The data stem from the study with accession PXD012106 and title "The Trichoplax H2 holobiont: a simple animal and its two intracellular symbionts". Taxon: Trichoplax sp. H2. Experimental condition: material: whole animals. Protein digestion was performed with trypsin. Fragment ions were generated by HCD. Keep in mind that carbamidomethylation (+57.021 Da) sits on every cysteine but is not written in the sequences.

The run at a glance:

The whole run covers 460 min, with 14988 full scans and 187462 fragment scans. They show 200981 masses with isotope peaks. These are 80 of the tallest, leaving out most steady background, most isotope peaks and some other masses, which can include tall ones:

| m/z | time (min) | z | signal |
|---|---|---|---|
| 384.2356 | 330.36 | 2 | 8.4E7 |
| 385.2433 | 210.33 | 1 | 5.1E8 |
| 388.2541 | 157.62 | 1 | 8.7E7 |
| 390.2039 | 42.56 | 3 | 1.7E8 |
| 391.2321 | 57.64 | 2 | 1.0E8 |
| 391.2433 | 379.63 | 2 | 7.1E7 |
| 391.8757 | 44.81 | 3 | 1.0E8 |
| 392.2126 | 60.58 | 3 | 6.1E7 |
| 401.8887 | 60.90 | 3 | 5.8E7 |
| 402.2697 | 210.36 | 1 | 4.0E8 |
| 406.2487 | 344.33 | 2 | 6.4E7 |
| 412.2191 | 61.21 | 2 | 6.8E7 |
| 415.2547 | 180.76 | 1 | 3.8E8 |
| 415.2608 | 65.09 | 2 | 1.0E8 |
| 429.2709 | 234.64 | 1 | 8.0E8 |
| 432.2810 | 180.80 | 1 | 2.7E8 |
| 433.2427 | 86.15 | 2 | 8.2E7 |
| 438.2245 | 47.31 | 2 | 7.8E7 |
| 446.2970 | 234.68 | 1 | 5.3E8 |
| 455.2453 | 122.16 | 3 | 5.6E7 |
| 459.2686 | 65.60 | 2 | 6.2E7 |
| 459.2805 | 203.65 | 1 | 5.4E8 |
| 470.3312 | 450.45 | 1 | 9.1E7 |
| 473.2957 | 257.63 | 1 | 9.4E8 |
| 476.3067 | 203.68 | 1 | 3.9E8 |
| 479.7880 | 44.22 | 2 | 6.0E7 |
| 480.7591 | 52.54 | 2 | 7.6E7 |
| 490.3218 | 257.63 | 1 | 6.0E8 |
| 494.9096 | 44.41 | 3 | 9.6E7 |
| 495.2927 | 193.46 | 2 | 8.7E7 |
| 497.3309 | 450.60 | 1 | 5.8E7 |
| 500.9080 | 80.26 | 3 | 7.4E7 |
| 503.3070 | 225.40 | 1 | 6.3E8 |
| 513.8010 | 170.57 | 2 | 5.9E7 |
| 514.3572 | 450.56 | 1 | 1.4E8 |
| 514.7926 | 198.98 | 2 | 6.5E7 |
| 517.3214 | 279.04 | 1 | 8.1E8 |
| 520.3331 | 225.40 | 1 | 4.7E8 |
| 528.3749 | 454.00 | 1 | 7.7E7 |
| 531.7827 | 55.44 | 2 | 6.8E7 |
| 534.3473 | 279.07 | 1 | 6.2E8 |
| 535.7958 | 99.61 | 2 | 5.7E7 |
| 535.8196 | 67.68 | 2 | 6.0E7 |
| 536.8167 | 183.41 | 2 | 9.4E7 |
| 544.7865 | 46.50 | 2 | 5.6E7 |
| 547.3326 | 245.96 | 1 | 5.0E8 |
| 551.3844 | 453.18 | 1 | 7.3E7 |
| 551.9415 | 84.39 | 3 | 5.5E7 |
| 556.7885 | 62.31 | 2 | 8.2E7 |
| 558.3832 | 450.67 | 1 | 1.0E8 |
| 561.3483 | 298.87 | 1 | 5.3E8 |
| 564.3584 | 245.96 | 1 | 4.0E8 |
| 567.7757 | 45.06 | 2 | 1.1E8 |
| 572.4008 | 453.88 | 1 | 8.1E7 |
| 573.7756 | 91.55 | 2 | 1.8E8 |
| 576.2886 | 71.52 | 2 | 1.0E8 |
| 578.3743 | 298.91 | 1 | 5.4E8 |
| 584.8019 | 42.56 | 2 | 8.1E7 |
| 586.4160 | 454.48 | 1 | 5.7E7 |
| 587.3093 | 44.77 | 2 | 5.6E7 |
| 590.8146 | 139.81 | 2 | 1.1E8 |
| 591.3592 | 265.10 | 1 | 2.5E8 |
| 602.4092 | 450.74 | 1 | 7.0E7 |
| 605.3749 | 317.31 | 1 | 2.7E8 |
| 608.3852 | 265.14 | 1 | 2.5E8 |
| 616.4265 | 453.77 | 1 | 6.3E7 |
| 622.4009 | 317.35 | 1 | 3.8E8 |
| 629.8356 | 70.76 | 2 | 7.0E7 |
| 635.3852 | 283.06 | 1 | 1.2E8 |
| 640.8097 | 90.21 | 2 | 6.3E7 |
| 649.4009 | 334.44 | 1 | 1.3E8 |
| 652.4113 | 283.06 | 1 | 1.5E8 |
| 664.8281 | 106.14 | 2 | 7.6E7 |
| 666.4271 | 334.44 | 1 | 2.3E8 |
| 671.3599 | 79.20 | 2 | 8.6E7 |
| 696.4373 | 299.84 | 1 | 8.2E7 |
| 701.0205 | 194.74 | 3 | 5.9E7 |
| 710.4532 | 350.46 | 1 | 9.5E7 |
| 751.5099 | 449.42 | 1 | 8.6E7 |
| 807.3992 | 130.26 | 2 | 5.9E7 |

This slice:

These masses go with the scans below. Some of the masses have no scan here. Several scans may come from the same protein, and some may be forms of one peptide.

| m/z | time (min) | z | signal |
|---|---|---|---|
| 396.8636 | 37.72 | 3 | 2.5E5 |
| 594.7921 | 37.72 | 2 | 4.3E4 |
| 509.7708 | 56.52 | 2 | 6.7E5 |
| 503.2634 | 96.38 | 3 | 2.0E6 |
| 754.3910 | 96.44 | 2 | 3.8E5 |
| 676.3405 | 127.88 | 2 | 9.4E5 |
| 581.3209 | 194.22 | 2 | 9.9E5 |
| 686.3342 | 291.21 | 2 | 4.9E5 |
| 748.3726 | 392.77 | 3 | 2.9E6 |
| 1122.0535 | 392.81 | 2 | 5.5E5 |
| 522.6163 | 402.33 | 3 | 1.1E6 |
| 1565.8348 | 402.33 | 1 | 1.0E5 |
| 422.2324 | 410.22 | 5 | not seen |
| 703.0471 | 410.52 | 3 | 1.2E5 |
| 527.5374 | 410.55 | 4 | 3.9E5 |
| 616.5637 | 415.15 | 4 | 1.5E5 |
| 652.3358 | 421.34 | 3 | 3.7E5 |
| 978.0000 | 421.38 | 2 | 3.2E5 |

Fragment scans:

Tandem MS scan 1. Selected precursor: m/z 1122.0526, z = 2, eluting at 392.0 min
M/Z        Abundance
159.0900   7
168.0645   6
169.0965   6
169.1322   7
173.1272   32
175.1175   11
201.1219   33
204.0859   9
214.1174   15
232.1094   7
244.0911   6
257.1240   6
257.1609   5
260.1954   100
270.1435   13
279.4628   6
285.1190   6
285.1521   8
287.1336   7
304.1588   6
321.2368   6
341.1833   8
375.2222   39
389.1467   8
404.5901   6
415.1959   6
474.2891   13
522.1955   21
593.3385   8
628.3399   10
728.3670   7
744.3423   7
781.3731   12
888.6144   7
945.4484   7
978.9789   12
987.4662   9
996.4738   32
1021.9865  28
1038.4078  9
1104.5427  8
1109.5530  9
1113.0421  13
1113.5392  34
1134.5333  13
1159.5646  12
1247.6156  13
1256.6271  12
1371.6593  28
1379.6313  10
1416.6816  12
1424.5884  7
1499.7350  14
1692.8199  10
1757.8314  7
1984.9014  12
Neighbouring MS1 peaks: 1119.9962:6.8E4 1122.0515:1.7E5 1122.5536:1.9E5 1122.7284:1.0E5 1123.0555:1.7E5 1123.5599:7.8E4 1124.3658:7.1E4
Explained peaks: 260.1954 y2 +LK, 375.2222 y3 +D, 474.2891 y4 +V, 996.4738 y8, 1109.5530 y9 +L, 1256.6271 y10 +F, 1371.6593 y11 +D, 1499.7350 y12 +K, 1021.9865 y17^2, 201.1219 b2 +SI, 744.3423 b7, 987.4662 b9 +KD, 1134.5333 b10 +F, 1247.6156 b11 +L, 270.1435 b3-18, 341.1833 b4-18, 173.1272 a2, 1113.0421 p-18^2, 1113.5392 p-17^2, 257.1240 int(QQ), 287.1336 int(SAQ), 522.1955 int(CFVD)
Candidate: SISAQQEKDFLSQCFVDLK
Confidence: almost certain
From: ATP synthase subunit b (TRIADDRAFT_63741, B3RRP7, Trichoplax adhaerens)

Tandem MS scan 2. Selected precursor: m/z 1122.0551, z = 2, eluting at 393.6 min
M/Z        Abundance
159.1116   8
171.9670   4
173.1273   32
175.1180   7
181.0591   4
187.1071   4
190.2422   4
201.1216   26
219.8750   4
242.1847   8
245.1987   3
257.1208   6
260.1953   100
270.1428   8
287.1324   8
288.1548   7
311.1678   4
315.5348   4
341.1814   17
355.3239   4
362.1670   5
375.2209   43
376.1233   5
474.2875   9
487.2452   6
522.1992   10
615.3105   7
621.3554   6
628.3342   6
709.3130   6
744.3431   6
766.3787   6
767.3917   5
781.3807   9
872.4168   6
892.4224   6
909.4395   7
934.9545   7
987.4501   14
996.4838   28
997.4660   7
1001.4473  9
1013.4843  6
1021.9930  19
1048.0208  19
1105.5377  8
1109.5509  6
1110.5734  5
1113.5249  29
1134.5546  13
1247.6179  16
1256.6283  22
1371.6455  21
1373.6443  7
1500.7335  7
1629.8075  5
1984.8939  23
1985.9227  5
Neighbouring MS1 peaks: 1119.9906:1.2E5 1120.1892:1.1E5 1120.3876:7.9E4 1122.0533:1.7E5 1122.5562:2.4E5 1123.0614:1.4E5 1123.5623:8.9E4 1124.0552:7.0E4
The same precursor as scan 1, but 2 min later. Recurring here: that scan's y2, y3, y4, y8, y9, y10, y11 and y17^2.
Explained peaks: 260.1953 y2 +LK, 375.2209 y3 +D, 474.2875 y4 +V, 621.3554 y5 +F, 781.3807 y6 +C, 909.4395 y7 +Q, 996.4838 y8 +S, 1109.5509 y9 +L, 1256.6283 y10 +F, 1371.6455 y11 +D, 1021.9930 y17^2, 201.1216 b2 +SI, 288.1548 b3 +S, 487.2452 b5 +AQ, 615.3105 b6 +Q, 744.3431 b7 +E, 987.4501 b9 +KD, 1134.5546 b10 +F, 1247.6179 b11 +L, 934.9545 b16^2, 242.1847 y2-18, 892.4224 y7-17, 1013.4843 y17-17^2, 270.1428 b3-18, 341.1814 b4-18, 173.1273 a2, 1113.5249 p-17^2, 257.1208 int(QQ), 287.1324 int(SAQ), 362.1670 int(FVD), 376.1233 int(SQC), 522.1992 int(CFVD)
Candidate: SISAQQEKDFLSQCFVDLK
Confidence: almost certain
From: ATP synthase subunit b (TRIADDRAFT_63741, B3RRP7, Trichoplax adhaerens)

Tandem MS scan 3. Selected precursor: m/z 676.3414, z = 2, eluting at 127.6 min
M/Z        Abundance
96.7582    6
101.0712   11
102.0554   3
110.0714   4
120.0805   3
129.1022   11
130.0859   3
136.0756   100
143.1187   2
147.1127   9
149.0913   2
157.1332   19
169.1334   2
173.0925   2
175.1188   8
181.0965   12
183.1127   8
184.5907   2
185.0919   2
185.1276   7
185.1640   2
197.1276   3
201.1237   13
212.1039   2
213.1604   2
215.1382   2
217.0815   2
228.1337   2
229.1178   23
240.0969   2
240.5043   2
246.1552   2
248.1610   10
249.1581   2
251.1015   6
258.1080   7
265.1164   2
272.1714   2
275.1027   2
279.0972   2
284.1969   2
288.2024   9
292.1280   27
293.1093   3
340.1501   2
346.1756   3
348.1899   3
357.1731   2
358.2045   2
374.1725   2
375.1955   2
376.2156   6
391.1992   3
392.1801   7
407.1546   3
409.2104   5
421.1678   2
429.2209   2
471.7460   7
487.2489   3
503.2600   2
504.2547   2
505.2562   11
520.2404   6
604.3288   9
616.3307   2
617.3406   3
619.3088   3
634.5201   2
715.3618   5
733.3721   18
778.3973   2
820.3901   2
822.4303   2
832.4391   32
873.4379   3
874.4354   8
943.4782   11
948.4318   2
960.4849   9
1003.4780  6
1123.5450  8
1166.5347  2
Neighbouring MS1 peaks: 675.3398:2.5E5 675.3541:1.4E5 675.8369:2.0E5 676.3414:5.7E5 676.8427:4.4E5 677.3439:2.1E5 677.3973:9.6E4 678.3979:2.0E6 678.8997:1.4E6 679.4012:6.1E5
Explained peaks: 147.1127 y1 +K, 248.1610 y2 +T, 376.2156 y3 +Q, 505.2562 y4 +E, 604.3288 y5 +V, 733.3721 y6 +E, 832.4391 y7 +V, 960.4849 y8 +Q, 1123.5450 y9 +Y, 229.1178 b2 +LD, 392.1801 b3 +Y, 520.2404 b4 +Q, 619.3088 b5 +V, 129.1022 y1-18, 130.0859 y1-17, 358.2045 y3-18, 487.2489 y4-18, 715.3618 y6-18, 943.4782 y8-17, 471.7460 y8-18^2, 374.1725 b3-18, 201.1237 a2, 228.1337 int(QV), 240.0969 int(EQ-18), 251.1015 int(DY-28), 258.1080 int(EQ), 279.0972 int(DY), 292.1280 int(YQ), 357.1731 int(QVE), 391.1992 int(YQV), 407.1546 int(DYQ), 101.0712 immonium Q, 102.0554 immonium E, 136.0756 immonium Y
Candidate: LDYQVEVEQTK
Confidence: almost certain
From: ATP synthase subunit b (TRIADDRAFT_63741, B3RRP7, Trichoplax adhaerens)

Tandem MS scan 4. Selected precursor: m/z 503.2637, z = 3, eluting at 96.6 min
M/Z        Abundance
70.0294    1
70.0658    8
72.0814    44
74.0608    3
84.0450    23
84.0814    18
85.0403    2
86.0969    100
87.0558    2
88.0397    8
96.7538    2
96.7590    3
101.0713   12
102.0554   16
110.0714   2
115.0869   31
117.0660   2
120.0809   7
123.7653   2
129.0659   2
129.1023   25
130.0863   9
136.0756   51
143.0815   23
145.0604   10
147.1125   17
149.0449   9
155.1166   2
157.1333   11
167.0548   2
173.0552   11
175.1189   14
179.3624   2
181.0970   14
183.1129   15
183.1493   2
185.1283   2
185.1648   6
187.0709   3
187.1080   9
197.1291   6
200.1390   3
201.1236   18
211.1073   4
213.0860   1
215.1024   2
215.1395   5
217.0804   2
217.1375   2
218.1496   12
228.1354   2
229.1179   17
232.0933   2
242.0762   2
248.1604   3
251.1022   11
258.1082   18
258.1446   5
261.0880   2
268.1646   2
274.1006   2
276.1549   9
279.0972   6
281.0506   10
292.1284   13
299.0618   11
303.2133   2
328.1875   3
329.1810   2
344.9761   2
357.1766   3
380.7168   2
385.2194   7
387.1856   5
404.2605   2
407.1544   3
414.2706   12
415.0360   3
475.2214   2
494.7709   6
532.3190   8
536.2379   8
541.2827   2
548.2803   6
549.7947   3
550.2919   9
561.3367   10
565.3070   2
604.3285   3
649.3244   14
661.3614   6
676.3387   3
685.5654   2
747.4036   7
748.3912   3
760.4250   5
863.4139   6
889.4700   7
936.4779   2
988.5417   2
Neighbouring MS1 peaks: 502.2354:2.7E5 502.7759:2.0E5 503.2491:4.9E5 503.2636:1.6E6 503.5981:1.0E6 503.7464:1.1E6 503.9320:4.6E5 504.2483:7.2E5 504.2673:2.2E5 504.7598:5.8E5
Against scan 3, this peptide measures about 156.10 Da heavier. The peaks in common include scan 3's b2. Shifted by that mass: scan 3's y1 to 303.2133 (y2 here), y2 to 404.2605 (y3 here), y3 to 532.3190 (y4 here), y4 to 661.3614 (y5 here), y5 to 760.4250 (y6 here).
Explained peaks: 175.1189 y1 +R, 303.2133 y2 +K, 404.2605 y3 +T, 532.3190 y4 +Q, 661.3614 y5 +E, 760.4250 y6 +V, 380.7168 y6^2, 889.4700 y7 +E, 988.5417 y8 +V, 494.7709 y8^2, 229.1179 b2 +LD, 549.7947 y9-18^2, 550.2919 y9-17^2, 211.1073 b2-18, 201.1236 a2, 328.1875 int(VEV), 407.1544 int(DYQ), 72.0814 immonium V, 74.0608 immonium T, 84.0450 immonium E-18, 84.0814 immonium K-17, 86.0969 immonium L/I, 88.0397 immonium D, 101.0713 immonium Q, 102.0554 immonium E, 136.0756 immonium Y
Candidate: LDYQVEVEQTKR
Confidence: almost certain
From: ATP synthase subunit b (TRIADDRAFT_63741, B3RRP7, Trichoplax adhaerens)
Probably mixed in: AADVLMEEK, charge 2, m/z 503.25; its peaks: 143.0815 b2, 147.1125 y1, 258.1082 b3, 276.1549 y2, 357.1766 b4, 536.2379 y4, 649.3244 y5, 748.3912 y6, 863.4139 y7

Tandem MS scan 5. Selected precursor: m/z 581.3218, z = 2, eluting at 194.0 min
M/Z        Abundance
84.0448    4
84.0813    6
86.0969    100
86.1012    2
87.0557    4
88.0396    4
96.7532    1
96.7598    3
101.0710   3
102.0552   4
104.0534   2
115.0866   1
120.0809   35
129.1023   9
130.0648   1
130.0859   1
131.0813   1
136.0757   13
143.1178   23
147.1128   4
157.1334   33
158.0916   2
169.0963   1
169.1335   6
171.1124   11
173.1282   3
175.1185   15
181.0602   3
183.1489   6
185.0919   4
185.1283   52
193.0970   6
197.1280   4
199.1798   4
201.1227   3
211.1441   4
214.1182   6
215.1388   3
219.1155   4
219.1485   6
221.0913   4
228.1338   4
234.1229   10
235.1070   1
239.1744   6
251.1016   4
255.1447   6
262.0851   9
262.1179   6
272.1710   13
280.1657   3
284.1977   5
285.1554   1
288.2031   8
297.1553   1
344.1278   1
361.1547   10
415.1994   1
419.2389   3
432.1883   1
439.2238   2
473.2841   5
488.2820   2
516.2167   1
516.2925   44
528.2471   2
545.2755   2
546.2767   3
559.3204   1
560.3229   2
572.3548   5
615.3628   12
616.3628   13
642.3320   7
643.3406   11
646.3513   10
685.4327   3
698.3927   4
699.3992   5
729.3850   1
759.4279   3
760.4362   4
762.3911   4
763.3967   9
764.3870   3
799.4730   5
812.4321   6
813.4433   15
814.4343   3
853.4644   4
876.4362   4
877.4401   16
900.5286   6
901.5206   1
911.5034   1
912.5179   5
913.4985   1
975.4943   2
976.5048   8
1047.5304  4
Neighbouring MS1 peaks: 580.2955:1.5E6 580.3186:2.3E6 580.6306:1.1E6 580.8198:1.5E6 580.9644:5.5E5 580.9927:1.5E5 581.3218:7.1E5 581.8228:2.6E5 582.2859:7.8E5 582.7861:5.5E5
Explained peaks: 175.1185 y1 +R, 288.2031 y2 +I, 473.2841 y4 +AN, 572.3548 y5 +V, 685.4327 y6 +L, 799.4730 y7 +N, 900.5286 y8 +T, 262.1179 b2 +NF, 158.0916 y1-17, 87.0557 a1, 234.1229 a2, 284.1977 int(LVA), 285.1554 int(VAN), 86.0969 immonium L/I, 120.0809 immonium F
Candidate: NFTNLVANIR
Confidence: almost certain
From: Protein-serine/threonine kinase (TRIADDRAFT_20860, B3RPM0, Trichoplax adhaerens)

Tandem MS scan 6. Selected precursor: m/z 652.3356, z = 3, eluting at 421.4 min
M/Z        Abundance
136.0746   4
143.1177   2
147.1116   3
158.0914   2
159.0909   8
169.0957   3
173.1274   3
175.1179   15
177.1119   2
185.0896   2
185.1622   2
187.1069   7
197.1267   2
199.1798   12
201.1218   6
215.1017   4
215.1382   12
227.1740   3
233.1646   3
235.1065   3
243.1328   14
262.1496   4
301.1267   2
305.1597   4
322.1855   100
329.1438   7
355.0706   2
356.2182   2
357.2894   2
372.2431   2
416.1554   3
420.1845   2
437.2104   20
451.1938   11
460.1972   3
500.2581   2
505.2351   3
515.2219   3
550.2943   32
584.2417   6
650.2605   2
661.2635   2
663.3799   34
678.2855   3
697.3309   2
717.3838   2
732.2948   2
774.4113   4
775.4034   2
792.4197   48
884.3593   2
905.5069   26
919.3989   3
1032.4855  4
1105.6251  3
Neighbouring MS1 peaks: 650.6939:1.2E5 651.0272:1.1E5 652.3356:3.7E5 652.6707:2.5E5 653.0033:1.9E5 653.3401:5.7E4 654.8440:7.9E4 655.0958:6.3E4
Explained peaks: 175.1179 y1 +R, 322.1855 y2 +F, 437.2104 y3 +D, 550.2943 y4 +I, 663.3799 y5 +L, 792.4197 y6 +E, 905.5069 y7 +I, 1105.6251 y9 +SL, 215.1017 b2 +VD, 329.1438 b3 +N, 515.2219 b4 +W, 678.2855 b5 +Y, 158.0914 y1-17, 305.1597 y2-17, 420.1845 y3-17, 774.4113 y6-18, 661.2635 b5-17, 732.2948 b6-17, 187.1069 a2, 173.1274 int(SL-28), 199.1798 int(LI-28), 201.1218 int(SL), 215.1382 int(IE-28), 227.1740 int(LI), 235.1065 int(YA), 243.1328 int(IE), 301.1267 int(NW), 356.2182 int(LIE), 416.1554 int(DNW), 136.0746 immonium Y, 159.0909 immonium W
Candidate: VDNWYATSLIELIDFR
Confidence: almost certain
From: Protein-serine/threonine kinase (TRIADDRAFT_20860, B3RPM0, Trichoplax adhaerens)

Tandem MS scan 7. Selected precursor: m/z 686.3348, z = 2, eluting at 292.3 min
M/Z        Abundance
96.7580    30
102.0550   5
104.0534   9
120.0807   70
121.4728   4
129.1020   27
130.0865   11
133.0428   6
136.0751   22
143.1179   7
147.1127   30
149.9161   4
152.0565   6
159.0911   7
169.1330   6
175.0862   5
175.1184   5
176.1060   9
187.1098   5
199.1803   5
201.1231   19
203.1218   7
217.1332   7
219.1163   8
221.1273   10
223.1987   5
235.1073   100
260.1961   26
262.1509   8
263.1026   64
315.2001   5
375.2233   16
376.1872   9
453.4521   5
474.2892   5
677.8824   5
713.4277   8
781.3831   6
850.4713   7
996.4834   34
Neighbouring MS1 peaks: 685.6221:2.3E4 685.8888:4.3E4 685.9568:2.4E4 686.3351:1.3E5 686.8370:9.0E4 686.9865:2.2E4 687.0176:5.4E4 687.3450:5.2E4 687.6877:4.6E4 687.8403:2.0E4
Against scan 1, this peptide measures about 871.44 Da lighter. Shared peaks include that scan's y2, y3, y4 and y8. Moved by the same mass: that scan's b10 to 263.1026 (b2 here), b11 to 376.1872 (b3 here).
Explained peaks: 147.1127 y1 +K, 260.1961 y2 +L, 375.2233 y3 +D, 474.2892 y4 +V, 781.3831 y6 +CF, 996.4834 y8 +SQ, 263.1026 b2 +DF, 376.1872 b3 +L, 129.1020 y1-18, 130.0865 y1-17, 235.1073 a2, 201.1231 int(LS), 120.0807 immonium F, 133.0428 immonium C(cam)
Candidate: DFLSQCFVDLK
Confidence: almost certain
From: ATP synthase subunit b (TRIADDRAFT_63741, B3RRP7, Trichoplax adhaerens)

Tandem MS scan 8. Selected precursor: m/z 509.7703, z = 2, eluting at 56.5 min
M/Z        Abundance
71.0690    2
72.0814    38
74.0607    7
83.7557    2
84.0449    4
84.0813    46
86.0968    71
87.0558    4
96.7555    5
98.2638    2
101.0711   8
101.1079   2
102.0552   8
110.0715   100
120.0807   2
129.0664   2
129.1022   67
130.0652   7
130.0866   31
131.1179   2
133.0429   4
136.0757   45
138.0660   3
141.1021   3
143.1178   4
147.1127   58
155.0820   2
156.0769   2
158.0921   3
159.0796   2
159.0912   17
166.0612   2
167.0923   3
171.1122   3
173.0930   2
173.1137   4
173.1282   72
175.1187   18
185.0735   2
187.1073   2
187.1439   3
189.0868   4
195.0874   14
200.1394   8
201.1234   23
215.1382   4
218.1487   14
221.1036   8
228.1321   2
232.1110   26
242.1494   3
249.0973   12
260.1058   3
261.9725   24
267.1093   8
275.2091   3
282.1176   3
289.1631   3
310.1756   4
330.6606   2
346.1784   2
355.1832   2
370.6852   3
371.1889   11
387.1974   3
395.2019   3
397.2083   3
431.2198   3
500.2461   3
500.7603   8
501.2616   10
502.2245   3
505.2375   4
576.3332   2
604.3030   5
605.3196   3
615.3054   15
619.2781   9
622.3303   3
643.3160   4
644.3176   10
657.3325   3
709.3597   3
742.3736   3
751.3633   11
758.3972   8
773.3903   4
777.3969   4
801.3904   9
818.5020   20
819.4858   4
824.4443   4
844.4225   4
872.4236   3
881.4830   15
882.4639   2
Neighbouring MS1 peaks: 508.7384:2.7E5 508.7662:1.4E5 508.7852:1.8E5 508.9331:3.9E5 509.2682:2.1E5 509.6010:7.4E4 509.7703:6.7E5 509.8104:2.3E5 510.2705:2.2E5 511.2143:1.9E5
Explained peaks: 147.1127 y1 +K, 310.1756 y2 +Y, 397.2083 y3 +S, 824.4443 y7, 881.4830 y8 +G, 195.0874 b2 +HG, 282.1176 b3 +S, 395.2019 b4 +I, 622.3303 b6 +LN, 709.3597 b7 +S, 355.1832 b7^2, 872.4236 b8 +Y, 129.1022 y1-18, 130.0866 y1-17, 346.1784 b7-18^2, 167.0923 a2, 500.7603 p-18^2, 501.2616 p-17^2, 84.0813 immonium K-17, 86.0968 immonium L/I, 87.0558 immonium N, 101.1079 immonium K, 110.0715 immonium H, 136.0757 immonium Y
Candidate: HGSILNSYK
Confidence: almost certain
From: Protein-serine/threonine kinase (TRIADDRAFT_20860, B3RPM0, Trichoplax adhaerens)

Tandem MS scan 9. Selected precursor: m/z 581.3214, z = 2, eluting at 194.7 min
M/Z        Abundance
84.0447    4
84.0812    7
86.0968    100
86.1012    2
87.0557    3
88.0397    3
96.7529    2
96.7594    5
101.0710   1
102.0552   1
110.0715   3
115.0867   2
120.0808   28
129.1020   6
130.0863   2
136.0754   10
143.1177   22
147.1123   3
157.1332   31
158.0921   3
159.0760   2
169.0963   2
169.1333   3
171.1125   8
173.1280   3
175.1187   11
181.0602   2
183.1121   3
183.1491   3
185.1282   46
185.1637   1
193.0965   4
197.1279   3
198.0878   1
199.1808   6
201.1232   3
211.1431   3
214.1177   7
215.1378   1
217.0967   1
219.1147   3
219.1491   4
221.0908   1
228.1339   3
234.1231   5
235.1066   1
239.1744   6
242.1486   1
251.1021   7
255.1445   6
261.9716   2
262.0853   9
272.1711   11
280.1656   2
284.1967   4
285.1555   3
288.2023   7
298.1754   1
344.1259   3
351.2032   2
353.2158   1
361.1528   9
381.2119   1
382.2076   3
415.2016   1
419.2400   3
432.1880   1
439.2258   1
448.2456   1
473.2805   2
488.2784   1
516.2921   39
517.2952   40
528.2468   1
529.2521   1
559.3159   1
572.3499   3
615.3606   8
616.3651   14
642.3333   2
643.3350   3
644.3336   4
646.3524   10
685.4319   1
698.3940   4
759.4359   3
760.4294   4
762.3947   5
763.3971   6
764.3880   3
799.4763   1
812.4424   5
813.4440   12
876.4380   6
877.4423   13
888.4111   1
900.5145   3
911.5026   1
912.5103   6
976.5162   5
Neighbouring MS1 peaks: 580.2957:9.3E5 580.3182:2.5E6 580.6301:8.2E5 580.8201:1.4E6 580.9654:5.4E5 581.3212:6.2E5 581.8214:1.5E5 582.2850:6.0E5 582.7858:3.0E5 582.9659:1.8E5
Same precursor as scan 5. The peaks in common include that scan's y1, y2, y4, y5, y6 and y7.
Explained peaks: 175.1187 y1 +R, 288.2023 y2 +I, 473.2805 y4 +AN, 572.3499 y5 +V, 685.4319 y6 +L, 799.4763 y7 +N, 158.0921 y1-17, 87.0557 a1, 234.1231 a2, 284.1967 int(LVA), 285.1555 int(VAN), 86.0968 immonium L/I, 120.0808 immonium F
Candidate: NFTNLVANIR
Confidence: almost certain
From: Protein-serine/threonine kinase (TRIADDRAFT_20860, B3RPM0, Trichoplax adhaerens)

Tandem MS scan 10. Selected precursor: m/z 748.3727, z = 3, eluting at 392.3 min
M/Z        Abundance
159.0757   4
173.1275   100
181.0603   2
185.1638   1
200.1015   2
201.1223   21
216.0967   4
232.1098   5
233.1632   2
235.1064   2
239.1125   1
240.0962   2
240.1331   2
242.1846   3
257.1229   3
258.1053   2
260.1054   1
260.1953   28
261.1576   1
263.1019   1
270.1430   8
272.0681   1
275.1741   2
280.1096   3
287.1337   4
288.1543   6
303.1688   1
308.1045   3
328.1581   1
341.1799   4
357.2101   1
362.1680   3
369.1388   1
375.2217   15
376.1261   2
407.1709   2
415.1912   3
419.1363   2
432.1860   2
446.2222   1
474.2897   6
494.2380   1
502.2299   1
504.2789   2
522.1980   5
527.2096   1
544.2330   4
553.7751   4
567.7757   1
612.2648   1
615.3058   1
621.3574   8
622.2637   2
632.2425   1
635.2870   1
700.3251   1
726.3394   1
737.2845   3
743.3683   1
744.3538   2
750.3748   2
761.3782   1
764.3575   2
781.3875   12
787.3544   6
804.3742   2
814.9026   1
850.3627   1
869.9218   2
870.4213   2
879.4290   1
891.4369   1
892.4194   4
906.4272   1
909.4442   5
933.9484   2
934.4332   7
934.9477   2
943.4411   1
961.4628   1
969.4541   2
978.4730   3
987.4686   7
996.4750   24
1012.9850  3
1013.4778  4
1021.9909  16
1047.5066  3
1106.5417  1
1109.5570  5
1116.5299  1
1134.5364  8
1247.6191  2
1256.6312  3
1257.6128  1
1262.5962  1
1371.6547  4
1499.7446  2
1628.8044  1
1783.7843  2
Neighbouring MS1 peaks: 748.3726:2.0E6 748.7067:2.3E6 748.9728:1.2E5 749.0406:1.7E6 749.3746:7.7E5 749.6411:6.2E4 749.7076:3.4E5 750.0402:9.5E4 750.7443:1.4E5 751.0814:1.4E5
The same neutral mass as scan 2, in a different charge state. Recurring here: scan 2's y5, y6, y7, y8, y9, y10, y11 and y17^2.
Explained peaks: 260.1953 y2 +LK, 375.2217 y3 +D, 474.2897 y4 +V, 621.3574 y5 +F, 781.3875 y6 +C, 909.4442 y7 +Q, 996.4750 y8 +S, 1109.5570 y9 +L, 1256.6312 y10 +F, 1371.6547 y11 +D, 1499.7446 y12 +K, 750.3748 y12^2, 1628.8044 y13 +E, 814.9026 y13^2, 978.4730 y16^2 +AQQ, 1021.9909 y17^2 +S, 201.1223 b2 +SI, 288.1543 b3 +S, 615.3058 b6 +AQQ, 744.3538 b7 +E, 987.4686 b9 +KD, 494.2380 b9^2, 1134.5364 b10 +F, 567.7757 b10^2, 1247.6191 b11 +L, 934.9477 b16^2, 242.1846 y2-18, 357.2101 y3-18, 764.3575 y6-17, 891.4369 y7-18, 892.4194 y7-17, 446.2222 y7-18^2, 869.9218 y14-18^2, 870.4213 y14-17^2, 933.9484 y15-18^2, 1012.9850 y17-18^2, 1013.4778 y17-17^2, 270.1430 b3-18, 341.1799 b4-18, 726.3394 b7-18, 969.4541 b9-18, 1116.5299 b10-18, 173.1275 a2, 1106.5417 a10, 159.0757 int(SA), 200.1015 int(AQ), 216.0967 int(SQ), 233.1632 int(FL-28), 235.1064 int(DF-28), 240.0962 int(QE-18), 257.1229 int(QQ), 258.1053 int(QE), 261.1576 int(FL), 263.1019 int(DF), 280.1096 int(CF-28), 287.1337 int(SAQ), 308.1045 int(CF), 328.1581 int(AQQ), 362.1680 int(FVD), 376.1261 int(SQC), 407.1709 int(CFV), 415.1912 int(SAQQ), 504.2789 int(KDFL), 522.1980 int(CFVD)
Candidate: SISAQQEKDFLSQCFVDLK
Confidence: almost certain
From: ATP synthase subunit b (TRIADDRAFT_63741, B3RRP7, Trichoplax adhaerens)

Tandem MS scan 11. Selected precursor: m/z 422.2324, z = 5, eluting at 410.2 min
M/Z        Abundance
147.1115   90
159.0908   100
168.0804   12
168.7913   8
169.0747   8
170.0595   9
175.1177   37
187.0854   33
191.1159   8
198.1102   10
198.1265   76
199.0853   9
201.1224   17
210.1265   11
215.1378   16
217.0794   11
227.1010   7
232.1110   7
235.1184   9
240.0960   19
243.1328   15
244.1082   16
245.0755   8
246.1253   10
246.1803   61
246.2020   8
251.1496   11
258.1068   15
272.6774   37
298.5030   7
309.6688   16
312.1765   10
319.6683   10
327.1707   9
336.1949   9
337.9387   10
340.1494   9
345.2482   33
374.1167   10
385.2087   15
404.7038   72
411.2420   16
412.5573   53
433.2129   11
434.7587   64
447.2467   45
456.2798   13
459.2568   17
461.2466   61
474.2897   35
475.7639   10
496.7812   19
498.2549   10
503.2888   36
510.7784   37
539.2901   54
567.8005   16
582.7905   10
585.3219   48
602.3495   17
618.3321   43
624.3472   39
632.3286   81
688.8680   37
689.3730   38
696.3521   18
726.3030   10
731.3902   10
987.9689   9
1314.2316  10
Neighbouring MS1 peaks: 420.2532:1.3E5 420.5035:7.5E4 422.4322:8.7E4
Explained peaks: 147.1115 y1 +K, 246.1803 y2 +V, 345.2482 y3 +V, 474.2897 y4 +E, 602.3495 y5 +Q, 731.3902 y6 +E, 404.7038 b6^2, 461.2466 b7^2 +I, 510.7784 b8^2 +V, 539.2901 b9^2 +G, 632.3286 b10^2 +W, 688.8680 b11^2 +L, 456.2798 y4-18, 585.3219 y5-17, 327.1707 b5-18^2, 215.1378 int(LE-28), 240.0960 int(QE-18), 243.1328 int(LE), 244.1082 int(GW), 251.1496 int(HI), 258.1068 int(QE), 159.0908 immonium W, 689.3730 b11^2+i
Candidate: RQEKEHIVGWLEQEVVK
Confidence: almost certain
From: ATP synthase subunit b (TRIADDRAFT_63741, B3RRP7, Trichoplax adhaerens)

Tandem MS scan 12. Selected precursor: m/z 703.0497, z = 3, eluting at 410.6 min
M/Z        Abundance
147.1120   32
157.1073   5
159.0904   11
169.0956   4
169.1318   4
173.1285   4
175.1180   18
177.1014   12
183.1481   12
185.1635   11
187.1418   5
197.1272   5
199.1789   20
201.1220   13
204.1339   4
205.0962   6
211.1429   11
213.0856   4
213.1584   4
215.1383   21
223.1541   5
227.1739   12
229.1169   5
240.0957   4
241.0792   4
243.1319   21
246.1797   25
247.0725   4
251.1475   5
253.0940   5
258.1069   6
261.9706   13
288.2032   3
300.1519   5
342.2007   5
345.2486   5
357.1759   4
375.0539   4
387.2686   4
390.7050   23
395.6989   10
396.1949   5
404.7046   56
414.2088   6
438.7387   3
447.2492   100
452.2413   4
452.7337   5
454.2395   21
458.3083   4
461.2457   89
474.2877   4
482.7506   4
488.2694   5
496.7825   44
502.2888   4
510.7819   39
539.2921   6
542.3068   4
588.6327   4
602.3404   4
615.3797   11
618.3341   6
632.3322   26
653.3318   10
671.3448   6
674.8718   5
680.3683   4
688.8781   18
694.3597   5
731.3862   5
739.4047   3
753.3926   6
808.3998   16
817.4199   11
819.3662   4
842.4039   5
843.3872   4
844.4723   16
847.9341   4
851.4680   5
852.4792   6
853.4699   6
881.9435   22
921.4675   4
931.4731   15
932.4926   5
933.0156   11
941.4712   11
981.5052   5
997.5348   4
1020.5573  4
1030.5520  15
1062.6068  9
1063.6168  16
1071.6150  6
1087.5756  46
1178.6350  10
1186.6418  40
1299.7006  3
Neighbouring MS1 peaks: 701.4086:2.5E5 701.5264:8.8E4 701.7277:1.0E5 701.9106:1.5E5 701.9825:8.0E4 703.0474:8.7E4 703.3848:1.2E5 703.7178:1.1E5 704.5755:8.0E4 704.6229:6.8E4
Same neutral mass as scan 11, in a different charge state and at about the same time. Shared peaks include scan 11's b10^2, b11^2, y1, y2, y3, y4, y5 and y6.
Explained peaks: 147.1120 y1 +K, 246.1797 y2 +V, 345.2486 y3 +V, 173.1285 y3^2, 474.2877 y4 +E, 602.3404 y5 +Q, 731.3862 y6 +E, 844.4723 y7 +L, 1030.5520 y8 +W, 1087.5756 y9 +G, 1186.6418 y10 +V, 414.2088 b3 +RQE, 542.3068 b4 +K, 671.3448 b5 +E, 808.3998 b6 +H, 404.7046 b6^2, 461.2457 b7^2 +I, 1020.5573 b8 +V, 510.7819 b8^2, 539.2921 b9^2 +G, 632.3322 b10^2 +W, 688.8781 b11^2 +L, 753.3926 b12^2 +E, 817.4199 b13^2 +Q, 881.9435 b14^2 +E, 931.4731 b15^2 +V, 396.1949 b3-18, 653.3318 b5-18, 395.6989 b6-18^2, 452.2413 b7-18^2, 452.7337 b7-17^2, 680.3683 b11-17^2, 185.1635 int(IV-28), 201.1220 int(EV-28), 213.1584 int(IV), 215.1383 int(LE-28), 223.1541 int(HI-28), 229.1169 int(EV), 240.0957 int(QE-18), 243.1319 int(LE), 251.1475 int(HI), 258.1069 int(QE), 357.1759 int(QEV), 159.0904 immonium W
Candidate: RQEKEHIVGWLEQEVVK
Confidence: almost certain
From: ATP synthase subunit b (TRIADDRAFT_63741, B3RRP7, Trichoplax adhaerens)

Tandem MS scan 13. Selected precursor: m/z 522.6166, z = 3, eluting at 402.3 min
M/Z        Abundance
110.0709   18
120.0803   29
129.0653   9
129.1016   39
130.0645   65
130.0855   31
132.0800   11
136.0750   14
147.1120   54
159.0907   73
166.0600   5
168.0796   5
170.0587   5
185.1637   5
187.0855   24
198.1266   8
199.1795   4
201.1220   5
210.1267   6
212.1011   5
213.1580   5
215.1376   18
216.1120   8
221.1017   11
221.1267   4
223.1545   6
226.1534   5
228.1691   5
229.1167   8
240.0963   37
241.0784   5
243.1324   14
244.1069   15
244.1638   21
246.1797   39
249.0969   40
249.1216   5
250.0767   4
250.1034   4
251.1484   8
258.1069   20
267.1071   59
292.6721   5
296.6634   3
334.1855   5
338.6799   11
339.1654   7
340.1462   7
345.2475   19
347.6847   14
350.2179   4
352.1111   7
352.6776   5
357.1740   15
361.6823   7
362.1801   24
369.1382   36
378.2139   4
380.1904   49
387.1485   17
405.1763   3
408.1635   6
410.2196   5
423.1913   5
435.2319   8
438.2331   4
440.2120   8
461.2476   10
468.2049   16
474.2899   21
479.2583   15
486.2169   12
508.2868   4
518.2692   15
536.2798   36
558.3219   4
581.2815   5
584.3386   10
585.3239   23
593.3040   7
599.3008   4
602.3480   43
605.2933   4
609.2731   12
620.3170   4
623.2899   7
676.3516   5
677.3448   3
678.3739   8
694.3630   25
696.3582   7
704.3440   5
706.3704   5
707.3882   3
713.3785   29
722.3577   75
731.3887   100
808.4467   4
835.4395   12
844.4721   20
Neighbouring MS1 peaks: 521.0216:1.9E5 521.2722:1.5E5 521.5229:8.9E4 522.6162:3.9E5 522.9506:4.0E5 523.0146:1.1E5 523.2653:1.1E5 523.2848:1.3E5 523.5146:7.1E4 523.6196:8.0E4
Relative to scan 11, this peptide measures about 541.30 Da lighter. Shared peaks include scan 11's y1, y2, y3, y4, y5 and y6. Shifted by that mass, divided by the ion's charge: that scan's b10^2 to 361.6823 (b6^2 here).
Explained peaks: 147.1120 y1 +K, 246.1797 y2 +V, 345.2475 y3 +V, 474.2899 y4 +E, 602.3480 y5 +Q, 731.3887 y6 +E, 844.4721 y7 +L, 267.1071 b2 +EH, 380.1904 b3 +I, 479.2583 b4 +V, 536.2798 b5 +G, 722.3577 b6 +W, 361.6823 b6^2, 835.4395 b7 +L, 129.1016 y1-18, 130.0855 y1-17, 228.1691 y2-18, 584.3386 y5-18, 585.3239 y5-17, 292.6721 y5-18^2, 713.3785 y6-18, 249.0969 b2-18, 362.1801 b3-18, 461.2476 b4-18, 518.2692 b5-18, 704.3440 b6-18, 352.6776 b6-18^2, 508.2868 a5, 694.3630 a6, 185.1637 int(IV-28), 201.1220 int(EV-28), 213.1580 int(IV), 215.1376 int(LE-28), 216.1120 int(GW-28), 223.1545 int(HI-28), 229.1167 int(EV), 240.0963 int(EQ-18), 243.1324 int(LE), 244.1069 int(GW), 251.1484 int(HI), 258.1069 int(EQ), 339.1654 int(QEV-18), 350.2179 int(HIV), 357.1740 int(QEV), 369.1382 int(EQE-18), 387.1485 int(EQE), 486.2169 int(EQEV), 110.0709 immonium H, 159.0907 immonium W
Candidate: EHIVGWLEQEVVK
Confidence: almost certain
From: ATP synthase subunit b (TRIADDRAFT_63741, B3RRP7, Trichoplax adhaerens)

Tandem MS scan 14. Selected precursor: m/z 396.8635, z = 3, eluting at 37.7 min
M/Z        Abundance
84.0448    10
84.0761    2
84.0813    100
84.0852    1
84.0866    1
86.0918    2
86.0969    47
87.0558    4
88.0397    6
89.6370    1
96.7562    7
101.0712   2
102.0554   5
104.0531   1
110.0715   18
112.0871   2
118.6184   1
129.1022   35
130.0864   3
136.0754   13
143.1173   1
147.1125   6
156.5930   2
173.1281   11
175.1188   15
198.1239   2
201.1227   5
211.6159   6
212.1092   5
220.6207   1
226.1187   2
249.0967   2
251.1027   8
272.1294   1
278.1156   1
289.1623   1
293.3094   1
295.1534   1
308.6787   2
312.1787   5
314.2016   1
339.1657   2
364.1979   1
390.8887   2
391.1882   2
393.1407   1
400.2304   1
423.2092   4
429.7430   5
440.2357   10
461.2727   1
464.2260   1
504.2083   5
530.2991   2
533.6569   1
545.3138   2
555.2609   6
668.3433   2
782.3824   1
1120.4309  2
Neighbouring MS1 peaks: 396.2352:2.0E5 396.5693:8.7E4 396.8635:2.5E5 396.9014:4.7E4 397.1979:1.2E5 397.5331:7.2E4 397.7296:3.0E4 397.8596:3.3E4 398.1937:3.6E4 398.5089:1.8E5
Explained peaks: 175.1188 y1 +R, 312.1787 y2 +H, 156.5930 y2^2, 440.2357 y3 +Q, 220.6207 y3^2, 555.2609 y4 +D, 668.3433 y5 +L, 782.3824 y6 +N, 295.1534 y2-17, 423.2092 y3-17, 212.1092 y3-17^2, 464.2260 y7-18^2, 226.1187 b2-18, 504.2083 b4-17, 391.1882 p-17^3, 393.1407 int(DYN), 84.0448 immonium Q-17, 84.0813 immonium K-17, 86.0969 immonium L/I, 87.0558 immonium N, 88.0397 immonium D, 101.0712 immonium Q, 110.0715 immonium H, 112.0871 immonium R-17, 136.0754 immonium Y
Candidate: KDYNLDQHR
Confidence: almost certain
From: Protein-serine/threonine kinase (TRIADDRAFT_20860, B3RPM0, Trichoplax adhaerens)

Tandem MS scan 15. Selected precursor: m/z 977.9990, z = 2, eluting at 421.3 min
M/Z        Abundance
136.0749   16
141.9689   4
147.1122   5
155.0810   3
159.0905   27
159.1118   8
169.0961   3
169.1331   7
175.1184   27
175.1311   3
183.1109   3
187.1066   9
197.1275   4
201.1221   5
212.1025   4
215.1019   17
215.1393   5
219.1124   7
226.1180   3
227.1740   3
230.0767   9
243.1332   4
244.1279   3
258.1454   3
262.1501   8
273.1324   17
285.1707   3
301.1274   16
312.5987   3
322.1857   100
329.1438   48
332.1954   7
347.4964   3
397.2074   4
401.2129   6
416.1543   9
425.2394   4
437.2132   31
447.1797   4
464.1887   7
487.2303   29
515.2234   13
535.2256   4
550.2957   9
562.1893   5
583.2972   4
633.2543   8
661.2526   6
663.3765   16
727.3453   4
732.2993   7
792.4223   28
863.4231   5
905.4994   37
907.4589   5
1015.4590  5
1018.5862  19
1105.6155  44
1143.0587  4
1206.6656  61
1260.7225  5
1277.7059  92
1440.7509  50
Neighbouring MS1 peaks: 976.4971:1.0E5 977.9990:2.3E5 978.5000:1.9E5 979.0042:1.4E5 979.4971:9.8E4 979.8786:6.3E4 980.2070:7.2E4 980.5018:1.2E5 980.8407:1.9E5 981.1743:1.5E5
Same neutral mass as scan 6, in a different charge state and at about the same time. Recurring here: scan 6's y1, y2, y3, y4, y5, y6, y7 and y9.
Explained peaks: 175.1184 y1 +R, 322.1857 y2 +F, 437.2132 y3 +D, 550.2957 y4 +I, 663.3765 y5 +L, 792.4223 y6 +E, 905.4994 y7 +I, 1018.5862 y8 +L, 1105.6155 y9 +S, 1206.6656 y10 +T, 1277.7059 y11 +A, 1440.7509 y12 +Y, 215.1019 b2 +VD, 329.1438 b3 +N, 515.2234 b4 +W, 661.2526 b5-17, 732.2993 b6-17, 187.1066 a2, 487.2303 a4, 183.1109 int(SL-18), 201.1221 int(SL), 215.1393 int(IE-28), 227.1740 int(LI), 230.0767 int(DN), 243.1332 int(IE), 273.1324 int(NW-28), 301.1274 int(NW), 416.1543 int(DNW), 464.1887 int(NWY), 535.2256 int(NWYA), 136.0749 immonium Y, 159.0905 immonium W
Candidate: VDNWYATSLIELIDFR
Confidence: almost certain
From: Protein-serine/threonine kinase (TRIADDRAFT_20860, B3RPM0, Trichoplax adhaerens)

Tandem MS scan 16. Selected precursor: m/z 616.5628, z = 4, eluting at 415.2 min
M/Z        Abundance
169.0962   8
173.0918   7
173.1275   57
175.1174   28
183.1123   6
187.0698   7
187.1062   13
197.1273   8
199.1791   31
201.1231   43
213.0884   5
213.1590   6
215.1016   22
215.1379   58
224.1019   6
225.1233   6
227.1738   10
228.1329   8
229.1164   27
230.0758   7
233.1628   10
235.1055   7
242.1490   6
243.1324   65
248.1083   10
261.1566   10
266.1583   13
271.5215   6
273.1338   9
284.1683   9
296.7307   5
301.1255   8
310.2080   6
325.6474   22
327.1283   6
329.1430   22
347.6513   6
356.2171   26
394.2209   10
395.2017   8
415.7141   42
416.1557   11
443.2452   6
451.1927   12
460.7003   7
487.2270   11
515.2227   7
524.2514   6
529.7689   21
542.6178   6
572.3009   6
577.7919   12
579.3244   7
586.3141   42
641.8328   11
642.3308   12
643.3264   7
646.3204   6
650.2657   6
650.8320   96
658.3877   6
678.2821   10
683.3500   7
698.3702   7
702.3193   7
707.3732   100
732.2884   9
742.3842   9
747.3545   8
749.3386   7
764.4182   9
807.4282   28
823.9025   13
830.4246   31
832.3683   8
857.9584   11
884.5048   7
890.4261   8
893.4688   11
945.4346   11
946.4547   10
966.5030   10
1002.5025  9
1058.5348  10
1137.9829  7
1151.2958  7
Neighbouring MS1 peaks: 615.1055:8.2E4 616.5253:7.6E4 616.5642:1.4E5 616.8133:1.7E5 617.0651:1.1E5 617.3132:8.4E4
Compared with scan 6, the neutral mass is about 508.24 Da heavier. Shared peaks include that scan's b2, b3, b4 and b5. Moved by the same mass: that scan's y1 to 683.3500 (y5 here), y2 to 830.4246 (y6 here), y3 to 945.4346 (y7 here), y4 to 1058.5348 (y8 here).
Explained peaks: 284.1683 y2 +HK, 683.3500 y5 +RDQ, 830.4246 y6 +F, 415.7141 y6^2, 945.4346 y7 +D, 1058.5348 y8 +I, 529.7689 y8^2, 586.3141 y9^2 +L, 650.8320 y10^2 +E, 707.3732 y11^2 +I, 807.4282 y13^2 +SL, 857.9584 y14^2 +T, 572.3009 y14^3, 893.4688 y15^2 +A, 215.1016 b2 +VD, 329.1430 b3 +N, 515.2227 b4 +W, 678.2821 b5 +Y, 266.1583 y2-18, 395.2017 y3-17, 577.7919 y9-17^2, 641.8328 y10-18^2, 642.3308 y10-17^2, 698.3702 y11-18^2, 966.5030 y16-17^2, 732.2884 b6-17, 832.3683 b7-18, 187.1062 a2, 487.2270 a4, 173.0918 int(AT), 173.1275 int(SL-28), 183.1123 int(SL-18), 199.1791 int(LI-28), 201.1231 int(SL), 215.1379 int(IE-28), 225.1233 int(IE-18), 227.1738 int(LI), 229.1164 int(ID), 230.0758 int(DN), 235.1055 int(YA), 243.1324 int(IE), 273.1338 int(NW-28), 301.1255 int(NW), 356.2171 int(LIE), 416.1557 int(DNW), 443.2452 int(SLIE)
Candidate: VDNWYATSLIELIDFRDQHK
Confidence: almost certain
From: Protein-serine/threonine kinase (TRIADDRAFT_20860, B3RPM0, Trichoplax adhaerens)

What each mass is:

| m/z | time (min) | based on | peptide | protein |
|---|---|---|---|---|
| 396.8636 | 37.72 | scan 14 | KDYNLDQHR | Protein-serine/threonine kinase (B3RPM0) |
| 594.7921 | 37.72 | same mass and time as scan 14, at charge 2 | KDYNLDQHR | Protein-serine/threonine kinase (B3RPM0) |
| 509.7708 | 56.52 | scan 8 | HGSILNSYK | Protein-serine/threonine kinase (B3RPM0) |
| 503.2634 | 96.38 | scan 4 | LDYQVEVEQTKR | ATP synthase subunit b (B3RRP7) |
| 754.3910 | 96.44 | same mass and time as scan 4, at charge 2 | LDYQVEVEQTKR | ATP synthase subunit b (B3RRP7) |
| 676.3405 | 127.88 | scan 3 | LDYQVEVEQTK | ATP synthase subunit b (B3RRP7) |
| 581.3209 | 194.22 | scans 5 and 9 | NFTNLVANIR | Protein-serine/threonine kinase (B3RPM0) |
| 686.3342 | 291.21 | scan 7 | DFLSQCFVDLK | ATP synthase subunit b (B3RRP7) |
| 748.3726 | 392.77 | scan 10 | SISAQQEKDFLSQCFVDLK | ATP synthase subunit b (B3RRP7) |
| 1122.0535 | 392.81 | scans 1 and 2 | SISAQQEKDFLSQCFVDLK | ATP synthase subunit b (B3RRP7) |
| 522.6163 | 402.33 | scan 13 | EHIVGWLEQEVVK | ATP synthase subunit b (B3RRP7) |
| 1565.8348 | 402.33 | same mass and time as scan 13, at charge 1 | EHIVGWLEQEVVK | ATP synthase subunit b (B3RRP7) |
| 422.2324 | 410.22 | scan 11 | RQEKEHIVGWLEQEVVK | ATP synthase subunit b (B3RRP7) |
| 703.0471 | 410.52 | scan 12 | RQEKEHIVGWLEQEVVK | ATP synthase subunit b (B3RRP7) |
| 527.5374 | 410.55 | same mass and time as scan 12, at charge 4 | RQEKEHIVGWLEQEVVK | ATP synthase subunit b (B3RRP7) |
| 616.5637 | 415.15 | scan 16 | VDNWYATSLIELIDFRDQHK | Protein-serine/threonine kinase (B3RPM0) |
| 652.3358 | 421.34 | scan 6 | VDNWYATSLIELIDFR | Protein-serine/threonine kinase (B3RPM0) |
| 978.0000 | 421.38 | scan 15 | VDNWYATSLIELIDFR | Protein-serine/threonine kinase (B3RPM0) |

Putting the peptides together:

- Scans 1, 2, 3, 4, 7, 10, 11, 12 and 13: 6 peptides of ATP synthase subunit b (TRIADDRAFT_63741, B3RRP7, Trichoplax adhaerens). These scans cover residues 193-240 of its 248 residues.
- Scans 5, 6, 8, 9, 14, 15 and 16: 5 peptides of Protein-serine/threonine kinase (TRIADDRAFT_20860, B3RPM0, Trichoplax adhaerens). These scans cover residues 38-46, 79-98, 108-117 and 139-147 of its 404 residues.